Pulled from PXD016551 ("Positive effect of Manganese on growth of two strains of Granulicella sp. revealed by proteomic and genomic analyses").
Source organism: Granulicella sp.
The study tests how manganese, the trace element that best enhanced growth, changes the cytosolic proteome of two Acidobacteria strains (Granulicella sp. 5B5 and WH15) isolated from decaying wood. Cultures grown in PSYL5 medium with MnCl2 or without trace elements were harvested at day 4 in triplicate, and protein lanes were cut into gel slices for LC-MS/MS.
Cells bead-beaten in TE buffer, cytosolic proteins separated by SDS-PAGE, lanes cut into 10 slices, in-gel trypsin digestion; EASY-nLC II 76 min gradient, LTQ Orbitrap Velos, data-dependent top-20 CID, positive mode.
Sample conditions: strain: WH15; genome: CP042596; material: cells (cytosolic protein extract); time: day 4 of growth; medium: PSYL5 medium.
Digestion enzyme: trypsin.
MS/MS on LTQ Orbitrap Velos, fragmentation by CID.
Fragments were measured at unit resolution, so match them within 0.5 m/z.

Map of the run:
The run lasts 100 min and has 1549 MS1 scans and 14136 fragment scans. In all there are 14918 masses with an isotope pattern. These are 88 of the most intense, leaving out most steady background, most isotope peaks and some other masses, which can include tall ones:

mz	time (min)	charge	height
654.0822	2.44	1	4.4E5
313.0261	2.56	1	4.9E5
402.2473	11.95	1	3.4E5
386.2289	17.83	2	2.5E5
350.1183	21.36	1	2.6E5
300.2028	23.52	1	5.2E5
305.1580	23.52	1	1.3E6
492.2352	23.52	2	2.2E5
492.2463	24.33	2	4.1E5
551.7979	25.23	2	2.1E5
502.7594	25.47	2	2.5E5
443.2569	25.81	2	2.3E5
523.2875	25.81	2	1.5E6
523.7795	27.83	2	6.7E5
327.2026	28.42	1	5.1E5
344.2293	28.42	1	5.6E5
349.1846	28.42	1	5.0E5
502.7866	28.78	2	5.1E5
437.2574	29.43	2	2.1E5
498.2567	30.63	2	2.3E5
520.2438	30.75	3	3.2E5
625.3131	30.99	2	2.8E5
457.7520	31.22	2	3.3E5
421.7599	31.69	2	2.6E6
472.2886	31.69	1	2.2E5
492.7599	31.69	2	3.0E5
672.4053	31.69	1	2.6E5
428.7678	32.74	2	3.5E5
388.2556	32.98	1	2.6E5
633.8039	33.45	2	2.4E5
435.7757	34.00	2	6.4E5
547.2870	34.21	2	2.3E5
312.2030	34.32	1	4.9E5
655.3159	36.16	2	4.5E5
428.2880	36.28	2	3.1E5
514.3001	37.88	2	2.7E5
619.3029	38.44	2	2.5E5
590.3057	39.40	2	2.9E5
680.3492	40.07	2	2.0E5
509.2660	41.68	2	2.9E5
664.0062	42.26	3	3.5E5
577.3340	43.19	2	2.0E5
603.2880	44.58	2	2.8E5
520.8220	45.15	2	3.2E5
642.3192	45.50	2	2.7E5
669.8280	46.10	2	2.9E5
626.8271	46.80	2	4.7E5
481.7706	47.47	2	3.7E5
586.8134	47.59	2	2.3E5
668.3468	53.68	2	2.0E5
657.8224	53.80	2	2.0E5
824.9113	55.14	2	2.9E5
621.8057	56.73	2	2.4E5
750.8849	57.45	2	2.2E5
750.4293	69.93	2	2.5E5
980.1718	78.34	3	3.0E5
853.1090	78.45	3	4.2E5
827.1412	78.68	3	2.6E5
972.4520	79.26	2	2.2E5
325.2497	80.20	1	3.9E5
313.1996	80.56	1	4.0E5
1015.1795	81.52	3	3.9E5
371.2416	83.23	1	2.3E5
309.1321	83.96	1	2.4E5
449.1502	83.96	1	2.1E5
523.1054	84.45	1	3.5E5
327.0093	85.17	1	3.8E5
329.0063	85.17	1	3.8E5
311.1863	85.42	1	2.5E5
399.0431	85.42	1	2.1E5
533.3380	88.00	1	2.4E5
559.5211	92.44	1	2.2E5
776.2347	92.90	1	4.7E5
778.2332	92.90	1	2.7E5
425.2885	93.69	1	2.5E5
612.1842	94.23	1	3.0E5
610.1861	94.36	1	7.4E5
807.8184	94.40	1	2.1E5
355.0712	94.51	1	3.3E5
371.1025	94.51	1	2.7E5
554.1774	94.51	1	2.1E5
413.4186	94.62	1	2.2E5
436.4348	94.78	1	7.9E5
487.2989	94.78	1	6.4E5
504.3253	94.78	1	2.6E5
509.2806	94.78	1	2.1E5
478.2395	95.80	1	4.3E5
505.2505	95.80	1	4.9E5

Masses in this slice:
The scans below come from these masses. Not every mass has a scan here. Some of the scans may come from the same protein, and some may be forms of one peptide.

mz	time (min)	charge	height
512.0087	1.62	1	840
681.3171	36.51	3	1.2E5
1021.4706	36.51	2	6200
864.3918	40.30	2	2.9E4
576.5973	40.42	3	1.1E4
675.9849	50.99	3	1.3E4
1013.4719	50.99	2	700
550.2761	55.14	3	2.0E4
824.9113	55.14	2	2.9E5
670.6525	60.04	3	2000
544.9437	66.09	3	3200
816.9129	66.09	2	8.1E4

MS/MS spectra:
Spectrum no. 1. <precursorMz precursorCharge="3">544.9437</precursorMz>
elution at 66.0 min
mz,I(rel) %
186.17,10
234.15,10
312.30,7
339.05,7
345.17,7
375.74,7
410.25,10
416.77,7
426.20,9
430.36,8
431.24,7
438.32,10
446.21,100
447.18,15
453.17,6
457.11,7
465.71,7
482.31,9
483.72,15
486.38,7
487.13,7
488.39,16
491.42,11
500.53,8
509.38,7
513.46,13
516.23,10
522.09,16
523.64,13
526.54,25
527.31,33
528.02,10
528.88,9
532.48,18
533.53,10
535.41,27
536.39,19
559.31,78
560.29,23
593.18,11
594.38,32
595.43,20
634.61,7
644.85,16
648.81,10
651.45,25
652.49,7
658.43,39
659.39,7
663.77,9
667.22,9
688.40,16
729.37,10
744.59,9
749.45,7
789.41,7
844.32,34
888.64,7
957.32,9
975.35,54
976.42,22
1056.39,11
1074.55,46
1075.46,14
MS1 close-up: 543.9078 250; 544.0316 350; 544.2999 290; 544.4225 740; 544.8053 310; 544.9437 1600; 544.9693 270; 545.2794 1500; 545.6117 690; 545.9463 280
Assignment: SGLSVGLDDMVIPDSK
Confidence in the match: confident
Source protein: DNA-directed RNA polymerase subunit beta' (rpoC, A0A4Q0T5L3, Granulicella sibirica)
Peak labels: 234.15: y2 | 345.17: b4 | 426.20: b5-H2O | 446.21: y4 | 447.18: y4 isotope | 488.39: b10++ | 559.31: y5 | 560.29: y5 isotope | 594.38: b12++ | 644.85: y12++ | 658.43: y6 | 659.39: y6 isotope | 688.40: y13++ | 729.37: b8 | 789.41: y7 | 844.32: b9 | 975.35: b10 | 976.42: b10 isotope | 1074.55: b11 | 1075.46: b11 isotope

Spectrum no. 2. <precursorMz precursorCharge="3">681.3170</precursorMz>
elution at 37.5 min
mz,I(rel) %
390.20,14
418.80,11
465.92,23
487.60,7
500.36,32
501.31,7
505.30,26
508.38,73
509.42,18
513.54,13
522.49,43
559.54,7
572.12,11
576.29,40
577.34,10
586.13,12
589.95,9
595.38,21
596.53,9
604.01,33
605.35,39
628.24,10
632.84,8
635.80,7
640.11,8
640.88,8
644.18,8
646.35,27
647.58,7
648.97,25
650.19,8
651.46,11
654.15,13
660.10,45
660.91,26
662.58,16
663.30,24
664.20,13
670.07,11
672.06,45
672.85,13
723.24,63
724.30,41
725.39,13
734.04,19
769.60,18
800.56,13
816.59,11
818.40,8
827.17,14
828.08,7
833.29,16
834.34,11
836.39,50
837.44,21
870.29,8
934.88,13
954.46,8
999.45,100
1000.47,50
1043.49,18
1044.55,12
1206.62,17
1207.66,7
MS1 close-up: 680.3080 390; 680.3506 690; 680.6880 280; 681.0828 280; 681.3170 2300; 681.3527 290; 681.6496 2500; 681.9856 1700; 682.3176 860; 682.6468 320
Assignment: ADKEGAM(ox)NPIYIM(ox)ADSGAR
Confidence in the match: confident
Source protein: DNA-directed RNA polymerase subunit beta' (rpoC, A0A4Q0T5L3, Granulicella sibirica)
Peak labels: 390.20: y4 | 418.80: y8++ | 465.92: b9++ | 500.36: y9++ | 505.30: y5 | 522.49: b10++ | 576.29: y6 | 577.34: y6 isotope | 604.01: b11++ | 605.35: y11++ | 651.46: b12-H2O++ | 660.10: b12++ | 662.58: y12++ | 723.24: y7 | 734.04: b13++ | 769.60: b14++ | 827.17: b15++ | 833.29: b8 | 836.39: y8 | 837.44: y8 isotope | 870.29: b16++ | 934.88: b18++ | 999.45: y9 | 1000.47: y9 isotope | 1043.49: b10 | 1044.55: b10 isotope | 1206.62: b11 | 1207.66: b11 isotope

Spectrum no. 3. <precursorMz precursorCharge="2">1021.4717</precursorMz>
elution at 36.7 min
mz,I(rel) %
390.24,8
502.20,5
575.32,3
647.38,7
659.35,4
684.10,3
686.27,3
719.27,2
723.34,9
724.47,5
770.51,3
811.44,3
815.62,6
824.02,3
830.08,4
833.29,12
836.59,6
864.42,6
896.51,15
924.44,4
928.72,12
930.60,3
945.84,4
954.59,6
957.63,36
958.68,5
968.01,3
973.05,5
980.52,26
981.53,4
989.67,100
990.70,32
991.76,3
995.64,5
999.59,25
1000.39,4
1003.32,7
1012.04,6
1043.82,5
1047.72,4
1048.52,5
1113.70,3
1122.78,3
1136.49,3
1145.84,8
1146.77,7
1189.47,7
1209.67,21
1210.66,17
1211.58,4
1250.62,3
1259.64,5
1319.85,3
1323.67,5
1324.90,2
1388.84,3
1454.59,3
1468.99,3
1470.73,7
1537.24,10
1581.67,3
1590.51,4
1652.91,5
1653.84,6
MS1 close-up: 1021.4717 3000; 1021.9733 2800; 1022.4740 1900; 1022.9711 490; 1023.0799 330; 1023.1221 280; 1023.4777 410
Same neutral mass as scan 2, in a different charge state. Recurring here: scan 2's b8, y4, y7, y8 and y9.
Assignment: ADKEGAM(ox)NPIYIM(ox)ADSGAR
Confidence in the match: confident
Source protein: DNA-directed RNA polymerase subunit beta' (rpoC, A0A4Q0T5L3, Granulicella sibirica)
Peak labels: 390.24: y4 | 719.27: b7 | 723.34: y7 | 724.47: y7 isotope | 833.29: b8 | 836.59: y8 | 864.42: y16++ | 928.72: y17++ | 930.60: b9 | 999.59: y9 | 1189.47: b11-NH3 | 1209.67: y11 | 1210.66: y11 isotope | 1319.85: b12 | 1323.67: y12 | 1470.73: y13 | 1581.67: y15-NH3 | 1652.91: b15 | 1653.84: b15 isotope

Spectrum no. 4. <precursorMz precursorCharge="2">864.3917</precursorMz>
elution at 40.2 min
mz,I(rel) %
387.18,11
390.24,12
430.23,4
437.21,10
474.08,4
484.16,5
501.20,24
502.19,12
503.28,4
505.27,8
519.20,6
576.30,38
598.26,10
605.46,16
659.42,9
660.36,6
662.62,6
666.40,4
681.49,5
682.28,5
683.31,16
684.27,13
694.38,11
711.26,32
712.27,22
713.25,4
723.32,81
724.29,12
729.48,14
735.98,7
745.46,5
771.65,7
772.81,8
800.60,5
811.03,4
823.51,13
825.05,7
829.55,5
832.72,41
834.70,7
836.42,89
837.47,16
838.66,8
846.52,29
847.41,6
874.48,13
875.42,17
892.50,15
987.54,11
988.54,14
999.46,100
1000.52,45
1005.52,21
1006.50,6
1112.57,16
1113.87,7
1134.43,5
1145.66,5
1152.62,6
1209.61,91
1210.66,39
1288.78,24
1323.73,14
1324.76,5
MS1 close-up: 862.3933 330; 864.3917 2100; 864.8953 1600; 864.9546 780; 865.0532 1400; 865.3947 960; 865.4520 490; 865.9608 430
Against scan 3, the neutral mass is about 314.16 Da lighter. The peaks in common include scan 3's y4, y7, y8, y9, y11 and y12. Shifted by that mass: that scan's b8 to 519.20 (b5 here), b12 to 1005.52 (b9 here).
Assignment: EGAM(ox)NPIYIM(ox)ADSGAR
Confidence in the match: confident
Source protein: DNA-directed RNA polymerase subunit beta' (rpoC, A0A4Q0T5L3, Granulicella sibirica)
Peak labels: 387.18: b4-H2O | 390.24: y4 | 501.20: b5-H2O | 505.27: y5 | 519.20: b5 | 576.30: y6 | 598.26: b6-H2O | 605.46: y11++ | 711.26: b7-H2O | 723.32: y7 | 724.29: y7 isotope | 729.48: b7 | 735.98: y13++ | 836.42: y8 | 837.47: y8 isotope | 874.48: b8-H2O | 875.42: b8-NH3 | 892.50: b8 | 987.54: b9-H2O | 988.54: b9-NH3 | 999.46: y9 | 1000.52: y9 isotope | 1005.52: b9 | 1006.50: b9 isotope | 1112.57: y10 | 1134.43: b10-H2O | 1152.62: b10 | 1209.61: y11 | 1210.66: y11 isotope | 1323.73: y12 | 1324.76: y12 isotope

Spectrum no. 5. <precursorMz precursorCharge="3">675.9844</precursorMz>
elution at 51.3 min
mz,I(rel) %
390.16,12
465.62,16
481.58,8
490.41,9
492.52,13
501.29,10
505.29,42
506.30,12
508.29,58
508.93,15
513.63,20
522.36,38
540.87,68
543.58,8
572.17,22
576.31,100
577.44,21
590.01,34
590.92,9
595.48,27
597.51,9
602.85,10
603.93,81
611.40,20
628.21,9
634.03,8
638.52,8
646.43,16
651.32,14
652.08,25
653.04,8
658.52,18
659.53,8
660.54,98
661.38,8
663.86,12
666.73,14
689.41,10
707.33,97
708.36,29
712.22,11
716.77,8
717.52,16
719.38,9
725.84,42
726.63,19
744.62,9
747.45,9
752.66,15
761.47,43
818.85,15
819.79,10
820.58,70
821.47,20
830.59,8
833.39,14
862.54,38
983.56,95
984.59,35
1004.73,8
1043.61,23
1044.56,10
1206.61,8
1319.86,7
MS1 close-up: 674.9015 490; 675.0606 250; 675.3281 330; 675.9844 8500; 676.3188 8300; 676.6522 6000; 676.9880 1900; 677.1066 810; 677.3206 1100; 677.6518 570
Relative to scan 3, the neutral mass is about 16.00 Da lighter. Recurring here: that scan's b7, b8, b12 and y4. Shifted by that mass: scan 3's y7 to 707.33, y8 to 820.58, y9 to 983.56.
Assignment: ADKEGAM(ox)NPIYIMADSGAR
Confidence in the match: confident
Source protein: DNA-directed RNA polymerase subunit beta' (rpoC, A0A4Q0T5L3, Granulicella sibirica)
Peak labels: 390.16: y4 | 465.62: b9++ | 492.52: y9++ | 501.29: b5 | 505.29: y5 | 506.30: y5 isotope | 522.36: b10++ | 572.17: b6 | 576.31: y6 | 577.44: y6 isotope | 597.51: y11++ | 603.93: b11++ | 651.32: b12-H2O++ | 660.54: b12++ | 707.33: y7 | 708.36: y7 isotope | 716.77: b13-H2O++ | 719.38: b7 | 725.84: b13++ | 761.47: b14++ | 818.85: b15++ | 820.58: y8 | 821.47: y8 isotope | 833.39: b8 | 862.54: b16++ | 983.56: y9 | 984.59: y9 isotope | 1043.61: b10 | 1044.56: b10 isotope | 1206.61: b11 | 1319.86: b12

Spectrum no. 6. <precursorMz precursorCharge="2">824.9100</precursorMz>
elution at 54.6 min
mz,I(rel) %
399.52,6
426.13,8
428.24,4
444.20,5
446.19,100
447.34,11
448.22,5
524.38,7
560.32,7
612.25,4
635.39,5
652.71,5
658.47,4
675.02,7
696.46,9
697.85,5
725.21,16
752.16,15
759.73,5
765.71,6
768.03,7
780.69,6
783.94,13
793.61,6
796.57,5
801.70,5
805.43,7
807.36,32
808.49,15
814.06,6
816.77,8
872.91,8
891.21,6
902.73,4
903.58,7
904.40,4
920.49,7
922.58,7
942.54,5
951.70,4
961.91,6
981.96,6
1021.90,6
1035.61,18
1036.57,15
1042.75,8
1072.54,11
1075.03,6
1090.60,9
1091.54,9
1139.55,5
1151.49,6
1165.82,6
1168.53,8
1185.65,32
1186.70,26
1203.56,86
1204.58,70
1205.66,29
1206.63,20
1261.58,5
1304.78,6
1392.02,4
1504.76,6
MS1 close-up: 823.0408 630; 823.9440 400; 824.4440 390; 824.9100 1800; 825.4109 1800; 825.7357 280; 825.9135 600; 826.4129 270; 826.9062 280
Relative to scan 1, the neutral mass is about 16.00 Da heavier. Recurring here: scan 1's y4 and y6. Moved by the same mass, divided by the ion's charge: that scan's b11 to 1090.60, y7 to 805.43, y13++ to 696.46.
Assignment: SGLSVGLDDM(ox)VIPDSK
Confidence in the match: confident
Source protein: DNA-directed RNA polymerase subunit beta' (rpoC, A0A4Q0T5L3, Granulicella sibirica)
Peak labels: 426.13: b5-H2O | 428.24: y4-H2O | 444.20: b5 | 446.19: y4 | 447.34: y4 isotope | 658.47: y6 | 696.46: y13++ | 805.43: y7 | 816.77: prec-NH3++ | 903.58: y8-NH3 | 904.40: y8-NH3 isotope | 920.49: y8 | 1035.61: y9 | 1036.57: y9 isotope | 1072.54: b11-H2O | 1090.60: b11 | 1185.65: b12-H2O | 1186.70: b12-H2O isotope | 1203.56: b12 | 1204.58: b12 isotope | 1304.78: y12 | 1504.76: y14

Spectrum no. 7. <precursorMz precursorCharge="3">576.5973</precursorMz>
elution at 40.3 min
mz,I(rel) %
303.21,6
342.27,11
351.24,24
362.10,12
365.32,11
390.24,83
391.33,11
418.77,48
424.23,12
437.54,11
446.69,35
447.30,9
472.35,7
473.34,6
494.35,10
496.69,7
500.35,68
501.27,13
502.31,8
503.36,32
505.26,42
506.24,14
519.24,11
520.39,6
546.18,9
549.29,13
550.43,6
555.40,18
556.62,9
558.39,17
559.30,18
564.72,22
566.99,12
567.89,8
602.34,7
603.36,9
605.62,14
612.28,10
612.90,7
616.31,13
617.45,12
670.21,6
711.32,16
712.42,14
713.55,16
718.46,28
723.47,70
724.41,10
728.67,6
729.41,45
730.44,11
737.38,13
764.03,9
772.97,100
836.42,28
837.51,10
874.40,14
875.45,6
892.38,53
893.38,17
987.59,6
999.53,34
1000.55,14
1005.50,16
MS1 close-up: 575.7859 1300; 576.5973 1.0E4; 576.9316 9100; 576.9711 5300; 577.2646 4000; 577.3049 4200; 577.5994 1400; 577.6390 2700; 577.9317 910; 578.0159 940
Same neutral mass as scan 4, at another charge and at about the same time. The peaks in common include scan 4's b8, b9, y4, y5, y7, y8, y9 and y11++.
Assignment: EGAM(ox)NPIYIM(ox)ADSGAR
Confidence in the match: confident
Source protein: DNA-directed RNA polymerase subunit beta' (rpoC, A0A4Q0T5L3, Granulicella sibirica)
Peak labels: 303.21: y3 | 390.24: y4 | 391.33: y4 isotope | 418.77: y8++ | 446.69: b8++ | 494.35: b9-H2O++ | 500.35: y9++ | 503.36: b9++ | 505.26: y5 | 506.24: y5 isotope | 519.24: b5 | 559.30: y6-NH3 | 603.36: b11-H2O++ | 605.62: y11++ | 612.28: b11++ | 616.31: b6 | 711.32: b7-H2O | 713.55: b13++ | 723.47: y7 | 724.41: y7 isotope | 729.41: b7 | 730.44: b7 isotope | 836.42: y8 | 837.51: y8 isotope | 874.40: b8-H2O | 875.45: b8-H2O isotope | 892.38: b8 | 893.38: b8 isotope | 999.53: y9 | 1000.55: y9 isotope | 1005.50: b9

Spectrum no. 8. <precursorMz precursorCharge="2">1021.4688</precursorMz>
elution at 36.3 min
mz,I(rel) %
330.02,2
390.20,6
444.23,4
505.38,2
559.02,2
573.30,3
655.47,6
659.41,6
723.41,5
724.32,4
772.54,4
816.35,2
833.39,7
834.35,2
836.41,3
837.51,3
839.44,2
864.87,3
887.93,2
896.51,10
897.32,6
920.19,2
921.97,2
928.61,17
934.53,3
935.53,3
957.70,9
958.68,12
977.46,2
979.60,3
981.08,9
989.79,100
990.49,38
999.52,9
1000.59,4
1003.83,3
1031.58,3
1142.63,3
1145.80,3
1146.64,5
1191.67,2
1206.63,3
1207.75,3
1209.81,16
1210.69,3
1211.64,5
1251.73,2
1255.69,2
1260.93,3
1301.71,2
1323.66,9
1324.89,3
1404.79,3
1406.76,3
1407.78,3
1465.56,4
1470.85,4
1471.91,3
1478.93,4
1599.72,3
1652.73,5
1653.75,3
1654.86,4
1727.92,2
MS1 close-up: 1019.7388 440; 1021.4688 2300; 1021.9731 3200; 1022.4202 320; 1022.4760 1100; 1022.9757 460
Same precursor as scan 3 and at about the same time. Recurring here: scan 3's y4, y7, y8, y9, y11, y12, y13 and y17++.
Assignment: ADKEGAM(ox)NPIYIM(ox)ADSGAR
Confidence in the match: confident
Source protein: DNA-directed RNA polymerase subunit beta' (rpoC, A0A4Q0T5L3, Granulicella sibirica)
Peak labels: 390.20: y4 | 444.23: b4 | 505.38: y5 | 723.41: y7 | 816.35: b8-NH3 | 833.39: b8 | 834.35: b8 isotope | 836.41: y8 | 928.61: y17++ | 999.52: y9 | 1000.59: y9 isotope | 1191.67: y11-H2O | 1206.63: b11 | 1207.75: b11 isotope | 1209.81: y11 | 1210.69: y11 isotope | 1301.71: b12-H2O | 1323.66: y12 | 1470.85: y13 | 1471.91: y13 isotope | 1652.73: b15 | 1653.75: b15 isotope

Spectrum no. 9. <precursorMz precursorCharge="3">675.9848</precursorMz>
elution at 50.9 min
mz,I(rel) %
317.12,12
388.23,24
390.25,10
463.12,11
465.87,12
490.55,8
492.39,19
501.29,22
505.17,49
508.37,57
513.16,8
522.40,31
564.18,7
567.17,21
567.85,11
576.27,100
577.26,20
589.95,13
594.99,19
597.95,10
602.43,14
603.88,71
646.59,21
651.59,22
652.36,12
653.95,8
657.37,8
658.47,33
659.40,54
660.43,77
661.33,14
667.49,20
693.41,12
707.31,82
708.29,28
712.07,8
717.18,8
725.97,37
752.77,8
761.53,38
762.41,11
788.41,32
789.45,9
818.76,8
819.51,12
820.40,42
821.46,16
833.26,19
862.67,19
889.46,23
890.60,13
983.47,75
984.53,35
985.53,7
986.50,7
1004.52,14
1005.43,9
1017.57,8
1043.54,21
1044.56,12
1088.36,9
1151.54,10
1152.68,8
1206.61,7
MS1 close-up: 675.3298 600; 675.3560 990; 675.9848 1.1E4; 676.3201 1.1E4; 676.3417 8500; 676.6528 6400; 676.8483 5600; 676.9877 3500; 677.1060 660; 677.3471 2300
Same precursor as scan 5 and at about the same time. The peaks in common include that scan's b16++, y4, y5, y6, y7, y8, y9 and y9++.
Assignment: ADKEGAM(ox)NPIYIMADSGAR
Confidence in the match: confident
Source protein: DNA-directed RNA polymerase subunit beta' (rpoC, A0A4Q0T5L3, Granulicella sibirica)
Peak labels: 390.25: y4 | 465.87: b9++ | 492.39: y9++ | 501.29: b5 | 505.17: y5 | 522.40: b10++ | 576.27: y6 | 577.26: y6 isotope | 594.99: b11-H2O++ | 603.88: b11++ | 660.43: b12++ | 707.31: y7 | 708.29: y7 isotope | 725.97: b13++ | 761.53: b14++ | 818.76: b15++ | 820.40: y8 | 821.46: y8 isotope | 833.26: b8 | 862.67: b16++ | 983.47: y9 | 984.53: y9 isotope | 1043.54: b10 | 1044.56: b10 isotope | 1206.61: b11

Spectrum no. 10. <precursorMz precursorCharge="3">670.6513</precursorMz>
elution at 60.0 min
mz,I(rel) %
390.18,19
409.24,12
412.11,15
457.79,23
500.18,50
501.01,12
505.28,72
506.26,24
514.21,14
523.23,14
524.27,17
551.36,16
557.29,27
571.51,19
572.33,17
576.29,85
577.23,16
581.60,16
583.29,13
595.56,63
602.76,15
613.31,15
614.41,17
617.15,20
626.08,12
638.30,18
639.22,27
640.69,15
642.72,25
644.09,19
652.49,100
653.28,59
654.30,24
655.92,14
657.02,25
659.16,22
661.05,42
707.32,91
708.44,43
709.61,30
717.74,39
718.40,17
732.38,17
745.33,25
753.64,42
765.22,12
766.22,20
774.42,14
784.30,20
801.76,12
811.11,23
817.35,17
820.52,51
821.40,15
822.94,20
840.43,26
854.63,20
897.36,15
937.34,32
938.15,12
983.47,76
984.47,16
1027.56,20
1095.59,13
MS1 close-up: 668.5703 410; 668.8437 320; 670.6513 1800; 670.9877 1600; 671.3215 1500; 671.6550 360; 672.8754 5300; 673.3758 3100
Relative to scan 5, the neutral mass is about 16.00 Da lighter. Recurring here: that scan's y4, y5, y6, y7, y8 and y9. Shifted by that mass, divided by the ion's charge: scan 5's b8 to 817.35, b9++ to 457.79, b10 to 1027.56, b10++ to 514.21, b11++ to 595.56.
Assignment: ADKEGAMNPIYIMADSGAR
Confidence in the match: confident
Source protein: DNA-directed RNA polymerase subunit beta' (rpoC, A0A4Q0T5L3, Granulicella sibirica)
Peak labels: 390.18: y4 | 409.24: b8++ | 457.79: b9++ | 505.28: y5 | 506.26: y5 isotope | 514.21: b10++ | 576.29: y6 | 577.23: y6 isotope | 595.56: b11++ | 652.49: b12++ | 707.32: y7 | 708.44: y7 isotope | 717.74: b13++ | 753.64: b14++ | 811.11: b15++ | 817.35: b8 | 820.52: y8 | 821.40: y8 isotope | 854.63: b16++ | 983.47: y9 | 984.47: y9 isotope | 1027.56: b10

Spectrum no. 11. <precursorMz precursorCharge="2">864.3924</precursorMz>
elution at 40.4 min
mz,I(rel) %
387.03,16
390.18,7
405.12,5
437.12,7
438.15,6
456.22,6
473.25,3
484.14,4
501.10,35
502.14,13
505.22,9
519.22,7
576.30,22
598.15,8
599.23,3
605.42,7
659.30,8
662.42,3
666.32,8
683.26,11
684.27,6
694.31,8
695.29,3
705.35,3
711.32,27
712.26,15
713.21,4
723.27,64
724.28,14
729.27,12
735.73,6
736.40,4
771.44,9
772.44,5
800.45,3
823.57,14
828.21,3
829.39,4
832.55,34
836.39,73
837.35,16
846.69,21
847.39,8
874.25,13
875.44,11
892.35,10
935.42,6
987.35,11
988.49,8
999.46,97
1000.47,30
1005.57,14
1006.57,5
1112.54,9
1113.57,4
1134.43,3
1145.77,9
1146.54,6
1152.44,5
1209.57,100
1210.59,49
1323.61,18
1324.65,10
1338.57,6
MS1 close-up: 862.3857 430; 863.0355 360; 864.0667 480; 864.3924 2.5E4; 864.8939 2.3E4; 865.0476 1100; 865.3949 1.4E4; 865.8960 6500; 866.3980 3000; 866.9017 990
Same neutral mass as scan 7, at another charge and at about the same time. The peaks in common include scan 7's b8, b9, y4, y5, y7, y8, y9 and y11++.
Assignment: EGAM(ox)NPIYIM(ox)ADSGAR
Confidence in the match: confident
Source protein: DNA-directed RNA polymerase subunit beta' (rpoC, A0A4Q0T5L3, Granulicella sibirica)
Peak labels: 387.03: b4-H2O | 390.18: y4 | 405.12: b4 | 501.10: b5-H2O | 505.22: y5 | 519.22: b5 | 576.30: y6 | 598.15: b6-H2O | 605.42: y11++ | 662.42: y12++ | 705.35: y7-H2O | 711.32: b7-H2O | 723.27: y7 | 724.28: y7 isotope | 729.27: b7 | 735.73: y13++ | 771.44: y14++ | 836.39: y8 | 837.35: y8 isotope | 892.35: b8 | 987.35: b9-H2O | 999.46: y9 | 1000.47: y9 isotope | 1005.57: b9 | 1006.57: b9 isotope | 1112.54: y10 | 1113.57: y10 isotope | 1134.43: b10-H2O | 1152.44: b10 | 1209.57: y11 | 1210.59: y11 isotope | 1323.61: y12 | 1324.65: y12 isotope | 1338.57: b12

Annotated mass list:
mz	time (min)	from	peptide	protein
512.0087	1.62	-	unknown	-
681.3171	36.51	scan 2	ADKEGAM(ox)NPIYIM(ox)ADSGAR	rpoC
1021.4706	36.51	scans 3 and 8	ADKEGAM(ox)NPIYIM(ox)ADSGAR	rpoC
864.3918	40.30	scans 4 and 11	EGAM(ox)NPIYIM(ox)ADSGAR	rpoC
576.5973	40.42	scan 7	EGAM(ox)NPIYIM(ox)ADSGAR	rpoC
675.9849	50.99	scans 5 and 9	ADKEGAM(ox)NPIYIMADSGAR	rpoC
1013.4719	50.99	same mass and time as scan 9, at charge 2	ADKEGAM(ox)NPIYIMADSGAR	rpoC
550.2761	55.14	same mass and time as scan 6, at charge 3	SGLSVGLDDM(ox)VIPDSK	rpoC
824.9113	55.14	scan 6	SGLSVGLDDM(ox)VIPDSK	rpoC
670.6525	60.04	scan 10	ADKEGAMNPIYIMADSGAR	rpoC
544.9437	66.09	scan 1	SGLSVGLDDMVIPDSK	rpoC
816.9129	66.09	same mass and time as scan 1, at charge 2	SGLSVGLDDMVIPDSK	rpoC

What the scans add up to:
- Scans 1, 2, 3, 4, 5, 6, 7, 8, 9, 10 and 11: 3 peptides of DNA-directed RNA polymerase subunit beta' (rpoC, A0A4Q0T5L3, Granulicella sibirica). These scans cover residues 645-660 and 714-732 of its 1396 residues.